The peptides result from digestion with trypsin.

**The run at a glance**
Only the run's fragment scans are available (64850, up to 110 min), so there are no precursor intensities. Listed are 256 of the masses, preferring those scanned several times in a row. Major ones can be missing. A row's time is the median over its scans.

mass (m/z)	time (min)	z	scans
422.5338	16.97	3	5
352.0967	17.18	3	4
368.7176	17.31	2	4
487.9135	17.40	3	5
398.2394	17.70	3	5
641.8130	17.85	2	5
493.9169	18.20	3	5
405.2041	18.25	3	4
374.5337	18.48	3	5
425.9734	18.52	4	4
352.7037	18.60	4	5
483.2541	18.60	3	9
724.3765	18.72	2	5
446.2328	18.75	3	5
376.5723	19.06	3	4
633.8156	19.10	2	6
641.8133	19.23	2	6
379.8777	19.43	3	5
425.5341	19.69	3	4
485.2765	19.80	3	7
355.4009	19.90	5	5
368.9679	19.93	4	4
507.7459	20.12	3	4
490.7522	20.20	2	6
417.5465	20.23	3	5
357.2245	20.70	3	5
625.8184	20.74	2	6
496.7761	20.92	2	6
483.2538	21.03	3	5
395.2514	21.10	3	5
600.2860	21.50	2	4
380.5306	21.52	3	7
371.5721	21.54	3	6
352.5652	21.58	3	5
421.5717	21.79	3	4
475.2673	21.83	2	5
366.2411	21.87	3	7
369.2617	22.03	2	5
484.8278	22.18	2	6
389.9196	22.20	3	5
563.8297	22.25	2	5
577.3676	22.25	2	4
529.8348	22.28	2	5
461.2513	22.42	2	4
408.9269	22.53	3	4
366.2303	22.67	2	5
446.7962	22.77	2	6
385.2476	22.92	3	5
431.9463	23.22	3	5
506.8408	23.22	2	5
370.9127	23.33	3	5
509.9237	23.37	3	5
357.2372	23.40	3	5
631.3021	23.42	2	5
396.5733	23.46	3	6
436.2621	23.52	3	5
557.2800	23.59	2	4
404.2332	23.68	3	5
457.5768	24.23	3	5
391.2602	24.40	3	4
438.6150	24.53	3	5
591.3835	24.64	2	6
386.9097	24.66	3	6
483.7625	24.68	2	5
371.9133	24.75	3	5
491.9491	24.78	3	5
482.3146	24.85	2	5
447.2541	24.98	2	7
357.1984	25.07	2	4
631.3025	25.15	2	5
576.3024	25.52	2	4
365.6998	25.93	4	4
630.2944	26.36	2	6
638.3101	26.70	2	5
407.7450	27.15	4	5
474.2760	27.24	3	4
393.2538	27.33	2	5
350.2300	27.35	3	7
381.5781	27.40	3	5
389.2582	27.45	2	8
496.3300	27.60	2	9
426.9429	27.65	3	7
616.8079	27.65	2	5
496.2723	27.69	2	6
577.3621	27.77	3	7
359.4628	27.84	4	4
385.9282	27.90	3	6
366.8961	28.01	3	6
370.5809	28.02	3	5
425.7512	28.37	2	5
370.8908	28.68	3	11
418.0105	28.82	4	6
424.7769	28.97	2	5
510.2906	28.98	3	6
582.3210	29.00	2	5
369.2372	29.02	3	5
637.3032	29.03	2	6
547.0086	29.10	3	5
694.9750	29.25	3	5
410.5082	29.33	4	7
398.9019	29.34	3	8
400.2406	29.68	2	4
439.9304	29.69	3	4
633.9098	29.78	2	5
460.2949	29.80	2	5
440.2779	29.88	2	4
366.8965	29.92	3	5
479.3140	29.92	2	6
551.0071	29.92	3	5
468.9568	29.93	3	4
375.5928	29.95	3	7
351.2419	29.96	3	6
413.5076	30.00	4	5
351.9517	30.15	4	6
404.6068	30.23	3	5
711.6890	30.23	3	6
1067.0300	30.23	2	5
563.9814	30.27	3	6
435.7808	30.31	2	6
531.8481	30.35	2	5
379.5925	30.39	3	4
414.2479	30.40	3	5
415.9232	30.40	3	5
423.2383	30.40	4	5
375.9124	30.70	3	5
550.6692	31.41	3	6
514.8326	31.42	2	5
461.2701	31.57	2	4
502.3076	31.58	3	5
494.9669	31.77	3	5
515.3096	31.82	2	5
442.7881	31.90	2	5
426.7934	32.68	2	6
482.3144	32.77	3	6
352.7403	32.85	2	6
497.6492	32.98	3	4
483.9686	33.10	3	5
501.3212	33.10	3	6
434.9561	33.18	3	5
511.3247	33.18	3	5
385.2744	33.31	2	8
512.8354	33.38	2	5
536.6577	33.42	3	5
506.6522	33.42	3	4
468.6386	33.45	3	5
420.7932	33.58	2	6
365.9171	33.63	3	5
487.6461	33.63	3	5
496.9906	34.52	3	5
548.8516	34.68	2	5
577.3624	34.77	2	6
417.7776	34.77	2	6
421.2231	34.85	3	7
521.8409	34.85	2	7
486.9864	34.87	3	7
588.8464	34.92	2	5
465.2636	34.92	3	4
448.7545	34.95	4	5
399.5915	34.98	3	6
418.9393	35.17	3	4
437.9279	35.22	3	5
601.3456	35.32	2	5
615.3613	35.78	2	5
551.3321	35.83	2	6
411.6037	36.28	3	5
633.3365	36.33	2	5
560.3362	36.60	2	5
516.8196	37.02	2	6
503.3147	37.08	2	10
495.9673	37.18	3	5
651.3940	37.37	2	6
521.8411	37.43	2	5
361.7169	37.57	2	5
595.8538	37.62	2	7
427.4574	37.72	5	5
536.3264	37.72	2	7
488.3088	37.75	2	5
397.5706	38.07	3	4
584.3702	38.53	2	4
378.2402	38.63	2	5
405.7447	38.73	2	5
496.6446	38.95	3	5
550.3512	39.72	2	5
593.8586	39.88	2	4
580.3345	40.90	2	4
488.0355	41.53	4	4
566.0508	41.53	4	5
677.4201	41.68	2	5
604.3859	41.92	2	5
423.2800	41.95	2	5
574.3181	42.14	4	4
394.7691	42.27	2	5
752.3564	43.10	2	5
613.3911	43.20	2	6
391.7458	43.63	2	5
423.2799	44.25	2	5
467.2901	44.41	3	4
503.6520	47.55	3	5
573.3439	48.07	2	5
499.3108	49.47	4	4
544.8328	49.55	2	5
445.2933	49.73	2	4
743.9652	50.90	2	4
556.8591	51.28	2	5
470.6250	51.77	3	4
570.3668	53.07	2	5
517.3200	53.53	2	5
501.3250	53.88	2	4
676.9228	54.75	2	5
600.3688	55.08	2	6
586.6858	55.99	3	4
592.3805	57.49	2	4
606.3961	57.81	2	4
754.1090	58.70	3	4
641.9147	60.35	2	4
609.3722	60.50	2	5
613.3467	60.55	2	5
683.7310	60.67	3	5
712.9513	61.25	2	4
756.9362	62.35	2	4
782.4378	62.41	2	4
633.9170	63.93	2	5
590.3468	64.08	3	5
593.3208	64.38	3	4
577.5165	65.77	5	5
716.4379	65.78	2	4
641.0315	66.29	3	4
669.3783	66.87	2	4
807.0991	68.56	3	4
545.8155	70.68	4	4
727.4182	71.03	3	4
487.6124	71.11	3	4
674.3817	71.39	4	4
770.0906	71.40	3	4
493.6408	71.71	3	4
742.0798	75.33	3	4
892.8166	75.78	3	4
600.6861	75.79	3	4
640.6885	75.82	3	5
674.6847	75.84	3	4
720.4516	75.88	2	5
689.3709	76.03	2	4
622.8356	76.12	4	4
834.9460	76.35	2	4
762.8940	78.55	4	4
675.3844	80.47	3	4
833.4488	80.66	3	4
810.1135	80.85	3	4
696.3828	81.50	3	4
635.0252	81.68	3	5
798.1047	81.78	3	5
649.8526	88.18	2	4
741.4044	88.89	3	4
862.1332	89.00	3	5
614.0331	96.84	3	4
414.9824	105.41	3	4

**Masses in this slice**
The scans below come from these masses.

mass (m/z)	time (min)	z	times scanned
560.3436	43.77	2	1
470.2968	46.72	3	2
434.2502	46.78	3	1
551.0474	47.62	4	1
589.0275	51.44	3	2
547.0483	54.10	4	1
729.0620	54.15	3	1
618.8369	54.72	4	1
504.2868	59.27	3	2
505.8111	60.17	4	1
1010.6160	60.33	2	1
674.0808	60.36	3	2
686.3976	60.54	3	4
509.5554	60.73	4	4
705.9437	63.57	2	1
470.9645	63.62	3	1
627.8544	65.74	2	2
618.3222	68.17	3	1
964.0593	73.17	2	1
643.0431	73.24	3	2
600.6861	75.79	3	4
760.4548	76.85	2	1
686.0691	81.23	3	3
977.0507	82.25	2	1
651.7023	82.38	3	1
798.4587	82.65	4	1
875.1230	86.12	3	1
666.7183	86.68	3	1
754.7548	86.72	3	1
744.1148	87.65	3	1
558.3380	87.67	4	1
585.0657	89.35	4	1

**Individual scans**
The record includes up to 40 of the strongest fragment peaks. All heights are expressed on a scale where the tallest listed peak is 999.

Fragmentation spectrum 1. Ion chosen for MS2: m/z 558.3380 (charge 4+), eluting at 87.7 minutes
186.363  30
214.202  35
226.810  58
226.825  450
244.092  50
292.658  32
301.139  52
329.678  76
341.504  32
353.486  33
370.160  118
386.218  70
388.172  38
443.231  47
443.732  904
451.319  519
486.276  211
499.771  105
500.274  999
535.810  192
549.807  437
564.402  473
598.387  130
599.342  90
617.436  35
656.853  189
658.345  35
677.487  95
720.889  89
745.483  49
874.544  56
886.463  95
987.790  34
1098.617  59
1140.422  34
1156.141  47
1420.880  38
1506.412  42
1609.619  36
Ions assigned: 500.27 = b6++; 443.73 = b5++; 451.32 = y1; 564.40 = y2; 549.81 = b7++; 656.85 = b9++; 886.46 = b5; 677.49 = y3; 599.34 = b8++; 720.89 = b10++; 329.68 = b3++; 386.22 = b4++; 1098.62 = b7; 244.09 = int(DQ); 658.35 = b3
First choice: (+304.21)-THDIDLVVDQLILK(+304.21)
ID confidence: 99%

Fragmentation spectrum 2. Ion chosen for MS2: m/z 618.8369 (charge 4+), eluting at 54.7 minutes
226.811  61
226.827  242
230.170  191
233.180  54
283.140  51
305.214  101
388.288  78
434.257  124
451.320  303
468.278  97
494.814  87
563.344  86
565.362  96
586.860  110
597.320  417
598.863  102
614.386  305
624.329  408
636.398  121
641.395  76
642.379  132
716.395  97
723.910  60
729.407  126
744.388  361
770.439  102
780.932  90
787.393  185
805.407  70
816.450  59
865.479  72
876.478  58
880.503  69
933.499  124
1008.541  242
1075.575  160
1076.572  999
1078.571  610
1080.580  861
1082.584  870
Ions assigned: 597.32 = b2; 744.39 = b3; 451.32 = y1; 642.38 = y9++; 434.26 = b1; 598.86 = y8++; 305.21 = tag ion; 716.40 = a3; 780.93 = y11++; 494.81 = y6++; 563.34 = y7++; 723.91 = y10++; 816.45 = y12++; 283.14 = int(PAN)
First choice: (+304.21)-EYFPANYSAHGRPNIK(+304.21)
ID confidence: 99%

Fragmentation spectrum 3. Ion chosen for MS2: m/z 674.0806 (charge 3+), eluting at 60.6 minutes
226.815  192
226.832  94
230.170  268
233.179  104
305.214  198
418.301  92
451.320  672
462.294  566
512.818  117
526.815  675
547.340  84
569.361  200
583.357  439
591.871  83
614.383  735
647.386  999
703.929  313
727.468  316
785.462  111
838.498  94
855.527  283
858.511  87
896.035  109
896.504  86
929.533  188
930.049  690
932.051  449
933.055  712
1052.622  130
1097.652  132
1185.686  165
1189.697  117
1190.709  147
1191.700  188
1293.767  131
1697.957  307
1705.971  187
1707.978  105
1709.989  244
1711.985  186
Ions assigned: 647.39 = b6++; 614.38 = y2; 526.82 = b4++; 451.32 = y1; 462.29 = b3++; 583.36 = b5++; 727.47 = y3; 703.93 = b7++; 855.53 = y4; 305.21 = tag ion; 1097.65 = y6; 1293.77 = b6; 1052.62 = b4; 785.46 = b8++; 838.50 = y4-NH3
First choice: (+304.21)-K(+304.21)ADEIQIYK(+304.21)
ID confidence: 99%

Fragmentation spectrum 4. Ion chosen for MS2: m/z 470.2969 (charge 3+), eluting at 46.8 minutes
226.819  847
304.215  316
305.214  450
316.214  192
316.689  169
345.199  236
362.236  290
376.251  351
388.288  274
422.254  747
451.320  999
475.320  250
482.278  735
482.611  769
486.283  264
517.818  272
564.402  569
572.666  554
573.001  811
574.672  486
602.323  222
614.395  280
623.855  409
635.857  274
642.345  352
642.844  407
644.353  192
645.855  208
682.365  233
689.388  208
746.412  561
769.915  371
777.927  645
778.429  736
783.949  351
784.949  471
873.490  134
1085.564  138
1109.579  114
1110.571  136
Ions assigned: 451.32 = y1; 564.40 = y2; 746.41 = b5; 305.21 = tag ion; 376.25 = b1; 689.39 = b4
First choice: (+304.21)-AQQGGVLK(+304.21)
ID confidence: 99%

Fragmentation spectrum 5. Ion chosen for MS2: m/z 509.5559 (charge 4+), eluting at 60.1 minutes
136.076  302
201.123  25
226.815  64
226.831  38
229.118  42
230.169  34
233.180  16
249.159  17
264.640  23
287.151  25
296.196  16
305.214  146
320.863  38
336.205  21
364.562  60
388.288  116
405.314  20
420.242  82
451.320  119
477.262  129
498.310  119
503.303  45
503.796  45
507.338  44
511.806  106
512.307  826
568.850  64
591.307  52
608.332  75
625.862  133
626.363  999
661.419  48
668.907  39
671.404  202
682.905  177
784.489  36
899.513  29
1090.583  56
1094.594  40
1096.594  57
Ions assigned: 626.36 = b6++; 512.31 = b4++; 136.08 = immonium Y; 671.40 = y3; 682.91 = b7++; 305.21 = tag ion; 477.26 = b2; 451.32 = y1; 420.24 = b1; 568.85 = b5++; 591.31 = b3; 661.42 = int(K(+304.21)LD); 503.80 = b4-NH3++; 503.30 = b4-H2O++; 229.12 = int(LD); 784.49 = y4; 899.51 = y5; 201.12 = int(LD-CO); 336.21 = y3++
First choice: (+304.21)-DGNK(+304.21)LDLYGK(+304.21)
ID confidence: 99%

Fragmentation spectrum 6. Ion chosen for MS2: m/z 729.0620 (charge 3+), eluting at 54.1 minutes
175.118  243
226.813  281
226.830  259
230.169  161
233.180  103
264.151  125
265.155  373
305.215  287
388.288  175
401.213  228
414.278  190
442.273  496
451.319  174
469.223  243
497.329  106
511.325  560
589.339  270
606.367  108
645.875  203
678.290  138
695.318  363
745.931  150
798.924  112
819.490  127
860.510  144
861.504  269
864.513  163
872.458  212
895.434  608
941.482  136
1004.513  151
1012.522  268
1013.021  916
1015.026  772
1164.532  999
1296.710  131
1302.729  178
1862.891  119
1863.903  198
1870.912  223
Ions assigned: 1164.53 = y10; 895.43 = y7; 511.33 = b3++; 442.27 = b1; 695.32 = y5; 305.22 = tag ion; 589.34 = b2; 175.12 = y1; 469.22 = y3; 872.46 = y12++; 645.88 = b6++; 414.28 = a1; 745.93 = b8++; 678.29 = y5-NH3; 798.92 = y11++
First choice: (+304.21)-HFK(+304.21)PGDTVPEMYR
ID confidence: 99%

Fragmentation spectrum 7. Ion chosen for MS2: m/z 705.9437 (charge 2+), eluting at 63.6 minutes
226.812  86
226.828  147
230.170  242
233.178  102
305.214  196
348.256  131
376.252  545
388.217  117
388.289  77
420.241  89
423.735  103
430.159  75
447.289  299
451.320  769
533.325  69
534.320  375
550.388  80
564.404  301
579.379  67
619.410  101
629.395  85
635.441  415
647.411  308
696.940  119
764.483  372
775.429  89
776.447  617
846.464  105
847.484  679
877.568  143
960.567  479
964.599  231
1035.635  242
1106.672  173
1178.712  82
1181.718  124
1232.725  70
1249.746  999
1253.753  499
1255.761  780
Ions assigned: 451.32 = y1; 847.48 = b6; 776.45 = b5; 376.25 = b1; 960.57 = b7; 635.44 = y3; 534.32 = b3; 764.48 = y4; 647.41 = b4; 564.40 = y2; 447.29 = b2; 1035.64 = y7; 964.60 = y6; 305.21 = tag ion; 877.57 = y5; 348.26 = a1; 696.94 = p-H2O++; 619.41 = a4; 629.40 = b4-H2O
First choice: (+304.21)-AASIEALK(+304.21)
ID confidence: 99%

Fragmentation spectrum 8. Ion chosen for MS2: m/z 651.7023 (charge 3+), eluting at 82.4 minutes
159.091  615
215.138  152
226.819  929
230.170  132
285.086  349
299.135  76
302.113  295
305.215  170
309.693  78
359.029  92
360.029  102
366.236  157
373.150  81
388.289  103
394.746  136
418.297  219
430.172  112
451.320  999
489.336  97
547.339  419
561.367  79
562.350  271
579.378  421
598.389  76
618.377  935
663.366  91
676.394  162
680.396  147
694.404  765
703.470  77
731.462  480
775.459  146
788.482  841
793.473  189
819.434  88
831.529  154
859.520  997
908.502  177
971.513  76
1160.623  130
Ions assigned: 451.32 = y1; 859.52 = b6; 618.38 = b3; 788.48 = b5; 694.40 = y3; 159.09 = immonium W; 731.46 = b4; 579.38 = y2; 547.34 = b2; 302.11 = int(WD); 562.35 = y2-NH3; 418.30 = b1; 793.47 = y4; 908.50 = y5; 305.22 = tag ion; 676.39 = y3-H2O; 831.53 = a6; 775.46 = y4-H2O; 1160.62 = b8; 430.17 = int(GAWD); 373.15 = int(AWD); 561.37 = y2-H2O; 703.47 = a4
First choice: (+304.21)-LEALGAWDVDQK(+304.21)
ID confidence: 99%

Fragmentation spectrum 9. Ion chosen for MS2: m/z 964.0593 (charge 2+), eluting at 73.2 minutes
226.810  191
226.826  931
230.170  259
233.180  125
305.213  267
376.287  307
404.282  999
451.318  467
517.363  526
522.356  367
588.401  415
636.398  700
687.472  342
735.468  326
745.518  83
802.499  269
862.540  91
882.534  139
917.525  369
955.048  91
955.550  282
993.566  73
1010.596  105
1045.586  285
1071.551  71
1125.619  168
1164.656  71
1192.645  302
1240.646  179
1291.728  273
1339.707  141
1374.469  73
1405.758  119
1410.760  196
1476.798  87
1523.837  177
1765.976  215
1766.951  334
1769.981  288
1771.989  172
Ions assigned: 404.28 = b1; 636.40 = y3; 517.36 = b2; 451.32 = y1; 588.40 = b3; 917.53 = b6; 522.36 = y2; 687.47 = b4; 735.47 = y4; 376.29 = a1; 1192.65 = b8; 1045.59 = b7; 955.55 = p-NH3++; 1291.73 = b9; 802.50 = b5; 305.21 = tag ion; 1410.76 = y10; 1240.65 = y8; 1523.84 = y11; 1125.62 = y7; 1339.71 = y9; 882.53 = y5; 1405.76 = b10; 1010.60 = y6; 955.05 = p-H2O++; 1476.80 = b11; 993.57 = y6-NH3; 1164.66 = a8
First choice: (+304.21)-VIAVDDQFVNAK(+304.21)
ID confidence: 99%

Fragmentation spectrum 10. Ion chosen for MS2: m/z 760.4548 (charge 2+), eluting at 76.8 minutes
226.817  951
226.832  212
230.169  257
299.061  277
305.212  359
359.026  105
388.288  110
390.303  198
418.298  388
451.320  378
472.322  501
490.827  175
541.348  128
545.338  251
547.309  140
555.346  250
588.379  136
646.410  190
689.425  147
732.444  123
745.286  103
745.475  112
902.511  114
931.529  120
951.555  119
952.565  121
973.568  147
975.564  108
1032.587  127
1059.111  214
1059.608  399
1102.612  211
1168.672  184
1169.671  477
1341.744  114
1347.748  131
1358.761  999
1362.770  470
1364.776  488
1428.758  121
Ions assigned: 418.30 = b1; 305.21 = tag ion; 545.34 = y5; 1102.61 = y10; 390.30 = a1; 646.41 = b3; 973.57 = y9; 1032.59 = b7; 745.48 = b4; 975.56 = b6
First choice: (+304.21)-LEVVTEGVLTR
ID confidence: 99%

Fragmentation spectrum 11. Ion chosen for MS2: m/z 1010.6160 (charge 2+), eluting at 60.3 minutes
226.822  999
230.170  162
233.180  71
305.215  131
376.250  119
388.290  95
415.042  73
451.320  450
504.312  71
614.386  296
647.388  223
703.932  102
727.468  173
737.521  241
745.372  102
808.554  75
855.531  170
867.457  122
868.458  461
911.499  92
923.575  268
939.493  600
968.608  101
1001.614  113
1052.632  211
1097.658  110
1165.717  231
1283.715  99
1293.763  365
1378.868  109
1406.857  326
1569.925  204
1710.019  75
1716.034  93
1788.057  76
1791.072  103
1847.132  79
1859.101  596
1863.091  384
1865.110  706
The same neutral mass as scan 3, at another charge and at about the same time. The peaks in common include that scan's b6, b6++, b7++, y1, y2, y3, y4 and y6.
Ions assigned: 451.32 = y1; 1293.76 = b6; 1406.86 = b7; 614.39 = y2; 923.58 = b3; 737.52 = b1; 1165.72 = b5; 647.39 = b6++; 1052.63 = b4; 1569.93 = b8; 727.47 = y3; 855.53 = y4; 305.22 = tag ion; 1001.61 = p-H2O++; 1097.66 = y6; 1378.87 = a7; 703.93 = b7++; 968.61 = y5; 1283.72 = y8; 808.55 = b2
First choice: (+304.21)-K(+304.21)ADEIQIYK(+304.21)
ID confidence: 99%

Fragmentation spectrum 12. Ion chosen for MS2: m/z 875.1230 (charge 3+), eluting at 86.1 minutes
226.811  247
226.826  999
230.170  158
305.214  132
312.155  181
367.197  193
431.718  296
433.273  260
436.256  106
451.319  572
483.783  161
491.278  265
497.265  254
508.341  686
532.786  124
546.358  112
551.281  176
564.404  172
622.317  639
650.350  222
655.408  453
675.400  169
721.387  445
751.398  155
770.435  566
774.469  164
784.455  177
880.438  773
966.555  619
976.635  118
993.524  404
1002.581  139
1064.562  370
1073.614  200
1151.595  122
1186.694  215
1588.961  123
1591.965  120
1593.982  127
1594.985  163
Ions assigned: 880.44 = b5; 508.34 = y2; 966.56 = y6; 451.32 = y1; 770.44 = y4; 655.41 = y3; 993.52 = b6; 1064.56 = b7; 650.35 = b3; 312.16 = int(PVD); 551.28 = b2; 483.78 = y6++; 751.40 = b4; 305.21 = tag ion; 1151.60 = b8; 436.26 = b1
First choice: (+304.21)-MDVTELASGTSFNPVDFGK(+304.21)
ID confidence: 99%
Likely also present: (+304.21)-QIEVVEALIK(+304.21) [z=2] - 546.36 = b2; 564.40 = y2; 675.40 = b3; 774.47 = b4; 976.64 = y6; 1002.58 = b6; 1073.61 = b7; 1186.69 = b8

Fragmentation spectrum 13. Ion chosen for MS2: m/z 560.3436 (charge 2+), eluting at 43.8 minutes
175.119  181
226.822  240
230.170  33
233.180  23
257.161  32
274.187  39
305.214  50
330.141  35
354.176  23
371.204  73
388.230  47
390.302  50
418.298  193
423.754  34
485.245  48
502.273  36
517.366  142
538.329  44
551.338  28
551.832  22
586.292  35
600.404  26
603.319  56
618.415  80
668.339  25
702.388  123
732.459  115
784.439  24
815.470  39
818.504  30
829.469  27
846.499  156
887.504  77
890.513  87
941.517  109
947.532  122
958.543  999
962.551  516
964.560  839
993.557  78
Ions assigned: 418.30 = b1; 175.12 = y1; 846.50 = b5; 517.37 = b2; 702.39 = y6; 732.46 = b4; 618.42 = b3; 371.20 = y3-NH3; 603.32 = y5; 390.30 = a1; 305.21 = tag ion; 485.25 = y4-NH3; 388.23 = y3; 274.19 = y2; 502.27 = y4; 330.14 = int(TNN); 586.29 = y5-NH3; 257.16 = y2-NH3; 818.50 = a5; 551.34 = p-H2O++; 829.47 = b5-NH3; 600.40 = b3-H2O; 551.83 = p-NH3++
First choice: (+304.21)-LVTNNVR
ID confidence: 99%

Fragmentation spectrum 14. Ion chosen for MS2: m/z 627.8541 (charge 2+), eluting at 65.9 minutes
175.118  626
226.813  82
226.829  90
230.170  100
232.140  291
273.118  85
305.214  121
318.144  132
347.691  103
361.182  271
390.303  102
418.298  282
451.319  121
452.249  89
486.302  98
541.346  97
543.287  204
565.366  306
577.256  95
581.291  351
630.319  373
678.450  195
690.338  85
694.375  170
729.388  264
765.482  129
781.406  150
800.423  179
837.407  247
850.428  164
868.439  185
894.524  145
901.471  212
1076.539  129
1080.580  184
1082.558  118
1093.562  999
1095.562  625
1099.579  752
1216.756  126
Ions assigned: 175.12 = y1; 565.37 = b2; 418.30 = b1; 361.18 = y3; 837.41 = y7; 678.45 = b3; 1080.58 = b7; 894.52 = b5; 765.48 = b4; 305.21 = tag ion; 390.30 = a1; 577.26 = y5; 690.34 = y6; 273.12 = y2-NH3
First choice: (+304.21)-LFISEADR
ID confidence: 99%
Likely also present: (+304.21)-M(+15.99)ELSSLTAVSPVDGR [z=3] - 232.14 = y2; 543.29 = y5; 581.29 = b2; 630.32 = y6; 694.38 = b3; 729.39 = y7; 781.41 = b4; 800.42 = y8; 868.44 = b5; 901.47 = y9

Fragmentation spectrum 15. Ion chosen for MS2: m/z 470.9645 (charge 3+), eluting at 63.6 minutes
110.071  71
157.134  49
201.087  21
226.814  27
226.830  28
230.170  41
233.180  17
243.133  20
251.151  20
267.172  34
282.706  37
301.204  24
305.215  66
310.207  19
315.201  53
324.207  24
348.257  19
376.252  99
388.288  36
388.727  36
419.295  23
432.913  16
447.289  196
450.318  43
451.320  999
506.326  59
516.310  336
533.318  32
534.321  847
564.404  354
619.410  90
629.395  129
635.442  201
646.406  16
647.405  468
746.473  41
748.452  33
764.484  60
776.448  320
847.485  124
The same neutral mass as scan 7, in a different charge state and at about the same time. The peaks in common include that scan's b3, b4, b5, b6, y1, y2, y3 and y4.
Ions assigned: 451.32 = y1; 534.32 = b3; 647.41 = b4; 564.40 = y2; 516.31 = b3-H2O; 776.45 = b5; 635.44 = y3; 447.29 = b2; 629.40 = b4-H2O; 847.49 = b6; 376.25 = b1; 619.41 = a4; 305.22 = tag ion; 764.48 = y4; 506.33 = a3; 746.47 = y4-H2O; 282.71 = y2++; 748.45 = a5; 419.30 = a2; 201.09 = int(EA); 243.13 = int(IE); 348.26 = a1
First choice: (+304.21)-AASIEALK(+304.21)
ID confidence: 99%

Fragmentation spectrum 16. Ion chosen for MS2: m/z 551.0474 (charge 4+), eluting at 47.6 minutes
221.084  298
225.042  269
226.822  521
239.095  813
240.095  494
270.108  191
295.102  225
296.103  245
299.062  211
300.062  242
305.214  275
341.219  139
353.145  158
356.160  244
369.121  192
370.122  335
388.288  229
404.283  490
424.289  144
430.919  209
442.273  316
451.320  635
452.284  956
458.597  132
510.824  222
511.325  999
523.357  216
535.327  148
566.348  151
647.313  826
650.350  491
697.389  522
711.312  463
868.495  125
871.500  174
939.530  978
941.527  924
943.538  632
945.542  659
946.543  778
Against scan 6, the neutral mass is about 16.00 Da heavier. Shared peaks include scan 6's b1 and b3++. Moved by the same mass: that scan's y5 to 711.31.
Ions assigned: 511.33 = b3++; 647.31 = y5-CH4SO; 711.31 = y5; 442.27 = b1; 305.21 = tag ion; 356.16 = y5++; 430.92 = b6+++; 341.22 = b3+++
First choice: (+304.21)-HFK(+304.21)PGDTVPEM(+15.99)YR
ID confidence: 90%

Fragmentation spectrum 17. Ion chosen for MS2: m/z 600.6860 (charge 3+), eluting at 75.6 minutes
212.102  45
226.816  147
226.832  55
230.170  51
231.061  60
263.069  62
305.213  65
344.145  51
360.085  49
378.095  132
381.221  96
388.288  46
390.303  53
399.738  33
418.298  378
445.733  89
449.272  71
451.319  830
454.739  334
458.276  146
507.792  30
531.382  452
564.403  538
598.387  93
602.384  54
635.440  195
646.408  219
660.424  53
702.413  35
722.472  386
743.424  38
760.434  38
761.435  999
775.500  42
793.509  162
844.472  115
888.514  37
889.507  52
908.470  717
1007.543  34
Ions assigned: 761.44 = b4; 451.32 = y1; 908.47 = b5; 564.40 = y2; 531.38 = b2; 722.47 = y4; 418.30 = b1; 646.41 = b3; 635.44 = y3; 793.51 = y5; 378.10 = int(DDM(+15.99)); 844.47 = b5-CH4SO; 305.21 = tag ion; 263.07 = int(DM(+15.99)); 231.06 = int(DD); 390.30 = a1; 344.15 = int(IDD); 775.50 = y5-H2O; 743.42 = b4-H2O; 1007.54 = b6
First choice: (+304.21)-LIDDM(+15.99)VASALK(+304.21)
ID confidence: 99%

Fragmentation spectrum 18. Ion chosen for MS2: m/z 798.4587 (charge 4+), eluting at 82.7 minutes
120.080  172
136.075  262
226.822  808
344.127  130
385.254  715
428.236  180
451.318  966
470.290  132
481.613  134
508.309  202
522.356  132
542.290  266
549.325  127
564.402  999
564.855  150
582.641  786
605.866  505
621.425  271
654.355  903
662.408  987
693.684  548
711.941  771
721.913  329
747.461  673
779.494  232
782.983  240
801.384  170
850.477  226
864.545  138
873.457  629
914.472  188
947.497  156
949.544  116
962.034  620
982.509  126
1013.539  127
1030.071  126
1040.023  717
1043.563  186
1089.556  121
Ions assigned: 564.40 = y2; 662.41 = b7++; 451.32 = y1; 711.94 = b8++; 747.46 = b9++; 962.03 = b13++; 605.87 = b6++; 136.08 = immonium Y; 782.98 = b10++; 1043.56 = b14++; 864.55 = y5; 470.29 = b3++; 549.33 = b5++
First choice: (+304.21)-SK(+304.21)DASLLVAAQDDYLQNSVLK(+304.21)
ID confidence: 99%

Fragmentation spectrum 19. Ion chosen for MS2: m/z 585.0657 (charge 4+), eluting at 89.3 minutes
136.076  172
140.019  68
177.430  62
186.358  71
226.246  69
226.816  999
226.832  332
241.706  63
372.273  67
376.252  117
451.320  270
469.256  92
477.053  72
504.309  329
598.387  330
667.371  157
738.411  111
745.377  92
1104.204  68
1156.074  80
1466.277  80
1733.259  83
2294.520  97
Ions assigned: 598.39 = y2; 504.31 = b2; 451.32 = y1; 136.08 = immonium Y; 667.37 = b3; 376.25 = b1; 738.41 = b4
First choice: (+304.21)-AQYAQAADEAMATLFK(+304.21)
ID confidence: 90%

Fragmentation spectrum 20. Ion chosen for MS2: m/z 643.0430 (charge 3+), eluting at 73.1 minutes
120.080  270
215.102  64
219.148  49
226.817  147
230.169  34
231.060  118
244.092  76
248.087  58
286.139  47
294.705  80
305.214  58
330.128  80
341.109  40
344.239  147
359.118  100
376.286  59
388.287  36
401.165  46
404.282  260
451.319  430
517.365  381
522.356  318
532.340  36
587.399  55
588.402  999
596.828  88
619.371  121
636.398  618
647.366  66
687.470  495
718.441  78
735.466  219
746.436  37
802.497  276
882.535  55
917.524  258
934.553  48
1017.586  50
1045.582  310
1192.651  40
Same neutral mass as scan 9, at another charge and at about the same time. Recurring here: that scan's b6, b7, b8, y1, y2, y3, y4 and y5.
Ions assigned: 588.40 = b3; 636.40 = y3; 687.47 = b4; 451.32 = y1; 517.37 = b2; 522.36 = y2; 1045.58 = b7; 802.50 = b5; 120.08 = immonium F; 404.28 = b1; 917.52 = b6; 735.47 = y4; 619.37 = y3-NH3; 231.06 = int(DD); 359.12 = int(DDQ); 330.13 = int(VDD); 718.44 = y4-NH3; 244.09 = int(DQ); 215.10 = int(VD); 376.29 = a1; 305.21 = tag ion; 882.54 = y5; 1017.59 = a7; 286.14 = int(AVD); 401.17 = int(AVDD); 1192.65 = b8
First choice: (+304.21)-VIAVDDQFVNAK(+304.21)
ID confidence: 99%

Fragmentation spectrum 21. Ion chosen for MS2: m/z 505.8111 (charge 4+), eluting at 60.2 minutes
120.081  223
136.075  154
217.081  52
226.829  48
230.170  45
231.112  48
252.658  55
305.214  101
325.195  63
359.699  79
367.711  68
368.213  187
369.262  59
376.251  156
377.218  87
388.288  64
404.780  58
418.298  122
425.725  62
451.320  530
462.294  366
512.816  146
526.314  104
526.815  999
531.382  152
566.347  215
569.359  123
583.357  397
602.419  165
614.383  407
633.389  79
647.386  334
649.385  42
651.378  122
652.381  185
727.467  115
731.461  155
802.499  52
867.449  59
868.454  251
Same neutral mass as scan 11, at another charge and at about the same time. The peaks in common include scan 11's b6++, y1, y2 and y3.
Ions assigned: 526.82 = b4++; 451.32 = y1; 614.38 = y2; 583.36 = b5++; 462.29 = b3++; 647.39 = b6++; 136.08 = immonium Y; 727.47 = y3; 305.21 = tag ion; 369.26 = b1++; 404.78 = b2++
First choice: (+304.21)-K(+304.21)ADEIQIYK(+304.21)
ID confidence: 99%

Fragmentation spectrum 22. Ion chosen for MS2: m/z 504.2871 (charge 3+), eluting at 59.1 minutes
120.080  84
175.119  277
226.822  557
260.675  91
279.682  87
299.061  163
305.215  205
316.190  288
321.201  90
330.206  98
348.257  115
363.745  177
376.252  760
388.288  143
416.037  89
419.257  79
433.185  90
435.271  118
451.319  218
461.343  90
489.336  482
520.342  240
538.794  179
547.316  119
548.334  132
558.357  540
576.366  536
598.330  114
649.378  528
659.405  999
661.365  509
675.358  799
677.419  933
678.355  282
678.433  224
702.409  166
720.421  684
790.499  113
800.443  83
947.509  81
Ions assigned: 661.37 = y5; 175.12 = y1; 305.22 = tag ion; 538.79 = b7++; 547.32 = b3; 435.27 = y3; 120.08 = immonium F; 800.44 = y6-NH3; 947.51 = y7-NH3; 419.26 = b2
First choice: (+304.21)-GGQFRPEFLR
ID confidence: 90%

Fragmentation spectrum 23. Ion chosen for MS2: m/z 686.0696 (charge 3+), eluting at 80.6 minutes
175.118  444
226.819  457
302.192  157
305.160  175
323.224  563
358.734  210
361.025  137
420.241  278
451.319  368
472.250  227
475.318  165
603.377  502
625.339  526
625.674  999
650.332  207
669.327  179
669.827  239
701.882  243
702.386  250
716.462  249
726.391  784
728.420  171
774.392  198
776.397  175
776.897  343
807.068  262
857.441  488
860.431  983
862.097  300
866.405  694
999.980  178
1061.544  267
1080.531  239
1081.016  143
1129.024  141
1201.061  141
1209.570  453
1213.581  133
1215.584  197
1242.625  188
Ions assigned: 603.38 = b3; 451.32 = y1; 716.46 = b4; 728.42 = y3; 475.32 = b2
First choice: (+304.21)-AVQLQLELENYK(+304.21)
ID confidence: 90%

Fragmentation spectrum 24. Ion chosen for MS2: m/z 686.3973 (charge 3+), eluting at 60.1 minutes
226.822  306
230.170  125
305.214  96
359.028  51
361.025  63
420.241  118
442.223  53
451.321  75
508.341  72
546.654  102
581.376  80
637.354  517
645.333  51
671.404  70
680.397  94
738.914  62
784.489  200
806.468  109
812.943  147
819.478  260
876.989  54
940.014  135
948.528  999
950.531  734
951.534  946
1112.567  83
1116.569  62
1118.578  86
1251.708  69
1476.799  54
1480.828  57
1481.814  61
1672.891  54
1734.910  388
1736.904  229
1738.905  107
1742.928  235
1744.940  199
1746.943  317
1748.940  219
Against scan 5, the neutral mass is about 21.98 Da heavier. Recurring here: that scan's b1, y1, y3 and y4. Moved by the same mass, divided by the ion's charge: that scan's b6++ to 637.35.
Ions assigned: 637.35 = b6++; 819.48 = y9++; 784.49 = y4; 420.24 = b1; 546.65 = y9+++; 305.21 = tag ion; 680.40 = p-H2O+++; 451.32 = y1; 508.34 = y2; 671.40 = y3
First choice: (+304.21)-DGNK(+304.21)LDLYGK(+304.21) with a sodium ion in place of a proton (+21.982 Da); the site is not settled
ID confidence: 90%

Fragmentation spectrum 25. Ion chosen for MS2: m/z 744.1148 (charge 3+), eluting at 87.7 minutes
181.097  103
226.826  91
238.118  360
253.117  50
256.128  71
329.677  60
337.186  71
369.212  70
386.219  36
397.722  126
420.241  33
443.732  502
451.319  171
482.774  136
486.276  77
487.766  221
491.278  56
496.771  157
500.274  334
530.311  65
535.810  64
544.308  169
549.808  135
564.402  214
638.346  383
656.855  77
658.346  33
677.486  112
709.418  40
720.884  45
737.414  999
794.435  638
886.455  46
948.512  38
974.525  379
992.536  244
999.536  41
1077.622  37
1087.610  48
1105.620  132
The same neutral mass as scan 1, at another charge and at about the same time. The peaks in common include scan 1's b5++, b6++, b7++, b9++, b10++, y1, y2 and y3.
Ions assigned: 443.73 = b5++; 500.27 = b6++; 564.40 = y2; 451.32 = y1; 549.81 = b7++; 677.49 = y3; 656.86 = b9++; 329.68 = b3++; 886.46 = b5; 720.88 = b10++; 999.54 = b6; 386.22 = b4++; 658.35 = b3
First choice: (+304.21)-THDIDLVVDQLILK(+304.21)
ID confidence: 99%

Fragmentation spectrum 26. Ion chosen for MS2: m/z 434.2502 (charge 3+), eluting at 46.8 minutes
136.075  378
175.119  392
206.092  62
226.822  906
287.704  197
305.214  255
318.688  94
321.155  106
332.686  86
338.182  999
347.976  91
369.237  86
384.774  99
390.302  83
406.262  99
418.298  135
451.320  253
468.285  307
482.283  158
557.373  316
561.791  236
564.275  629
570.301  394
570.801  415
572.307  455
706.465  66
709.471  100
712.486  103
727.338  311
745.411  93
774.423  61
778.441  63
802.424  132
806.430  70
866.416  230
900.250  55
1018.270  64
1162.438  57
Ions assigned: 338.18 = y2; 564.28 = y4; 175.12 = y1; 136.08 = immonium Y; 557.37 = b2-NH3; 727.34 = y5; 305.21 = tag ion; 866.42 = y6-NH3; 287.70 = b2++; 482.28 = b5++; 418.30 = b1; 321.16 = y2-NH3; 709.47 = a3; 369.24 = b3++; 390.30 = a1
First choice: (+304.21)-LRYPEYR
ID confidence: 98%

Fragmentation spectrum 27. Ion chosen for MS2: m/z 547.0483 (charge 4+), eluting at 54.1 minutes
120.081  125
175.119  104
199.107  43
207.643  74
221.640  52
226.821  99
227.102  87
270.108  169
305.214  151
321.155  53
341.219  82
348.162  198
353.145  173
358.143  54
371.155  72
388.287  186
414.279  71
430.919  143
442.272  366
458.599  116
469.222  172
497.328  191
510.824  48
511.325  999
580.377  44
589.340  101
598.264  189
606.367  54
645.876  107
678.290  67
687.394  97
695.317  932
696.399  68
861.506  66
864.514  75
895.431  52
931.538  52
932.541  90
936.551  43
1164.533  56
The same neutral mass as scan 6, at another charge and at about the same time. Shared peaks include that scan's b2, b3++, b6++, y1, y3, y5, y7 and y10.
Ions assigned: 511.33 = b3++; 695.32 = y5; 442.27 = b1; 348.16 = y5++; 598.26 = y4; 469.22 = y3; 270.11 = int(PGD); 305.21 = tag ion; 430.92 = b6+++; 120.08 = immonium F; 645.88 = b6++; 175.12 = y1; 589.34 = b2; 687.39 = b7-H2O++; 227.10 = int(PE); 341.22 = b3+++; 371.16 = int(PGDT); 414.28 = a1; 696.40 = b7++; 678.29 = y5-NH3; 1164.53 = y10; 358.14 = int(PEM); 321.16 = y2-NH3; 221.64 = b1++; 895.43 = y7; 580.38 = int(FK(+304.21)); 199.11 = int(PE-CO)
First choice: (+304.21)-HFK(+304.21)PGDTVPEMYR
ID confidence: 99%

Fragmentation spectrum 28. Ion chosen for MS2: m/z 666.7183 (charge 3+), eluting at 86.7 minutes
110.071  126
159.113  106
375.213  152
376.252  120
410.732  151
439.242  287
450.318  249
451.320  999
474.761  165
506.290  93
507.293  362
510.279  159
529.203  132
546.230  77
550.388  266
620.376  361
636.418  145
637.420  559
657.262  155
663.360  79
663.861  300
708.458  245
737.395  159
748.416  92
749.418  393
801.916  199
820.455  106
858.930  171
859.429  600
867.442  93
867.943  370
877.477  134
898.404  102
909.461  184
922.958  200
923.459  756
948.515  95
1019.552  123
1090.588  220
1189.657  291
Ions assigned: 451.32 = y1; 507.29 = b2; 620.38 = b3; 550.39 = y2; 376.25 = b1
First choice: (+304.21)-AMLGGSTQQNRVK(+304.21)
ID confidence: 75%
Other contenders: anything else, 25%
Likely also present: (+304.21)-AMIEAGAAAVHFEDQLASVK(+304.21) [z=4] - 637.42 = y3; 708.46 = y4; 749.42 = b4; 820.46 = b5; 877.48 = b6; 948.52 = b7; 1019.55 = b8; 1090.59 = b9; 1189.66 = b10

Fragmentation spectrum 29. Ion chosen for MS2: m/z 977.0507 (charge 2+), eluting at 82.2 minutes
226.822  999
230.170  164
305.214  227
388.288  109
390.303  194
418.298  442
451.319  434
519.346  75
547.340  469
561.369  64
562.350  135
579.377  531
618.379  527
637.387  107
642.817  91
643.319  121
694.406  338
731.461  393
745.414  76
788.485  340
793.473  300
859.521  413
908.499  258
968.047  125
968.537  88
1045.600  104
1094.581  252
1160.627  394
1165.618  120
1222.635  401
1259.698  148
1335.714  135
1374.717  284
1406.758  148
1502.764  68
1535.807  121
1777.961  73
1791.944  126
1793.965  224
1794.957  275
The same neutral mass as scan 8, in a different charge state and at about the same time. Recurring here: scan 8's b5, b6, b8, y1, y2, y3, y4 and y5.
Ions assigned: 579.38 = y2; 618.38 = b3; 547.34 = b2; 418.30 = b1; 451.32 = y1; 859.52 = b6; 1222.64 = y8; 1160.63 = b8; 731.46 = b4; 788.49 = b5; 694.41 = y3; 793.47 = y4; 1374.72 = b10; 908.50 = y5; 1094.58 = y6; 305.21 = tag ion; 390.30 = a1; 1259.70 = b9; 1406.76 = y10; 562.35 = y2-NH3; 1335.71 = y9; 968.05 = p-H2O++; 1535.81 = y11; 1165.62 = y7; 1045.60 = b7; 968.54 = p-NH3++; 519.35 = a2; 1502.76 = b11; 561.37 = y2-H2O
First choice: (+304.21)-LEALGAWDVDQK(+304.21)
ID confidence: 99%

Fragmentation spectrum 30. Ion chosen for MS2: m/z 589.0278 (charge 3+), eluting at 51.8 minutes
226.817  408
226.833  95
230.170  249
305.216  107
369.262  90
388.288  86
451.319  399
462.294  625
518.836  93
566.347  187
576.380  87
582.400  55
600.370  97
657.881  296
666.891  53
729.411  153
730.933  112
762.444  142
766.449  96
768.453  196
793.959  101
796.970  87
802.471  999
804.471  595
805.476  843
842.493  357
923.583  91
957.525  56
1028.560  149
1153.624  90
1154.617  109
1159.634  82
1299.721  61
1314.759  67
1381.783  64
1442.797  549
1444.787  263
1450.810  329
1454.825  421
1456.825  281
Ions assigned: 462.29 = b3++; 451.32 = y1; 842.49 = y4; 657.88 = b6++; 566.35 = y2; 729.41 = y3; 1028.56 = y6; 305.22 = tag ion; 600.37 = b5++; 518.84 = b4++; 923.58 = b3; 369.26 = b1++; 1314.76 = b6; 957.53 = y5
First choice: (+304.21)-K(+304.21)ADLYDK(+304.21)
ID confidence: 99%

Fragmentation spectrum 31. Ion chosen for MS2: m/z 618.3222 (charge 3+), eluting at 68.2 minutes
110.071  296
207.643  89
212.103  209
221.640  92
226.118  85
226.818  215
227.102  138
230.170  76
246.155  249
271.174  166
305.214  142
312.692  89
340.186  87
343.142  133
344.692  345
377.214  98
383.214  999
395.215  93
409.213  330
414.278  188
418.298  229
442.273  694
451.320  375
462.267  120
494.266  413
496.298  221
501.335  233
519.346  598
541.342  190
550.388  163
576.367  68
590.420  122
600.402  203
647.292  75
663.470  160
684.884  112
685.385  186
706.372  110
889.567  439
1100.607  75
Ions assigned: 383.21 = y3; 519.35 = b2; 110.07 = immonium H; 246.16 = y2; 501.34 = b2-H2O; 418.30 = b1; 496.30 = y4; 600.40 = b3-H2O; 305.21 = tag ion; 590.42 = a3; 226.12 = int(PAG); 647.29 = y5
First choice: (+304.21)-ITVPAGTFDC(+47.98)IHAR
ID confidence: 40%
Other contenders: anything else, 60%

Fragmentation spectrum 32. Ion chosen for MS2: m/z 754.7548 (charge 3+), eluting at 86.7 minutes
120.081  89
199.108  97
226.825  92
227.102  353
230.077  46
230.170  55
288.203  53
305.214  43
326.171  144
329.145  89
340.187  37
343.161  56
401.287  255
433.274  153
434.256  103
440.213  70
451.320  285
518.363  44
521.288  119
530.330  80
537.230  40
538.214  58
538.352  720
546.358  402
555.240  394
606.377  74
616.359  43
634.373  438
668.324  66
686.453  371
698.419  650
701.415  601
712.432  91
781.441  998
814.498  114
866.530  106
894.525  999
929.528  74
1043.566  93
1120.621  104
Ions assigned: 894.53 = b5; 781.44 = b4; 538.35 = y2; 701.42 = y3; 634.37 = b3; 555.24 = int(PEVND); 227.10 = int(PE); 451.32 = y1; 326.17 = int(PEV); 521.29 = b2; 814.50 = y4; 866.53 = a5; 1120.62 = b7; 434.26 = b1; 199.11 = int(PE-CO); 1043.57 = y6; 329.15 = int(VND); 120.08 = immonium F; 929.53 = y5; 606.38 = a3; 440.21 = int(PEVN); 668.32 = int(PEVNDL); 343.16 = int(EVN); 230.08 = int(ND); 305.21 = tag ion; 616.36 = b3-H2O; 340.19 = int(LPE)
First choice: (+304.21)-ESLFLPEVNDLYSK(+304.21)
ID confidence: 99%

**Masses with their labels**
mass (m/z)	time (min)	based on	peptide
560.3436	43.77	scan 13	(+304.21)-LVTNNVR
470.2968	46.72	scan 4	(+304.21)-AQQGGVLK(+304.21)
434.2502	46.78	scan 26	(+304.21)-LRYPEYR
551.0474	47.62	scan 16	(+304.21)-HFK(+304.21)PGDTVPEM(+15.99)YR
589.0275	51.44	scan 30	(+304.21)-K(+304.21)ADLYDK(+304.21)
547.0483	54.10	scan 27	(+304.21)-HFK(+304.21)PGDTVPEMYR
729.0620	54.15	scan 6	(+304.21)-HFK(+304.21)PGDTVPEMYR
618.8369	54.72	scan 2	(+304.21)-EYFPANYSAHGRPNIK(+304.21)
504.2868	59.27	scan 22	(+304.21)-GGQFRPEFLR
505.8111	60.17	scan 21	(+304.21)-K(+304.21)ADEIQIYK(+304.21)
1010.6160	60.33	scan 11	(+304.21)-K(+304.21)ADEIQIYK(+304.21)
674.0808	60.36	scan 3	(+304.21)-K(+304.21)ADEIQIYK(+304.21)
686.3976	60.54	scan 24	(+304.21)-DGNK(+304.21)LDLYGK(+304.21) and a sodium ion in place of a proton (+21.982 Da), position not fixed by the fragments
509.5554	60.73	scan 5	(+304.21)-DGNK(+304.21)LDLYGK(+304.21)
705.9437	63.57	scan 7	(+304.21)-AASIEALK(+304.21)
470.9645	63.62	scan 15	(+304.21)-AASIEALK(+304.21)
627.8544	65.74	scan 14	(+304.21)-LFISEADR
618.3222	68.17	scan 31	(+304.21)-ITVPAGTFDC(+47.98)IHAR (only a guess)
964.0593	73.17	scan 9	(+304.21)-VIAVDDQFVNAK(+304.21)
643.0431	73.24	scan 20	(+304.21)-VIAVDDQFVNAK(+304.21)
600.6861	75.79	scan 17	(+304.21)-LIDDM(+15.99)VASALK(+304.21)
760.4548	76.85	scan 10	(+304.21)-LEVVTEGVLTR
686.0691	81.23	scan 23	(+304.21)-AVQLQLELENYK(+304.21)
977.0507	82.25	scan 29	(+304.21)-LEALGAWDVDQK(+304.21)
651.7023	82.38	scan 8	(+304.21)-LEALGAWDVDQK(+304.21)
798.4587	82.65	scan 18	(+304.21)-SK(+304.21)DASLLVAAQDDYLQNSVLK(+304.21)
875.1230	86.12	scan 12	(+304.21)-MDVTELASGTSFNPVDFGK(+304.21)
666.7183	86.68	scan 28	(+304.21)-AMLGGSTQQNRVK(+304.21) (uncertain)
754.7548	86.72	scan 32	(+304.21)-ESLFLPEVNDLYSK(+304.21)
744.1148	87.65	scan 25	(+304.21)-THDIDLVVDQLILK(+304.21)
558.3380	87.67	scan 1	(+304.21)-THDIDLVVDQLILK(+304.21)
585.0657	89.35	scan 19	(+304.21)-AQYAQAADEAMATLFK(+304.21)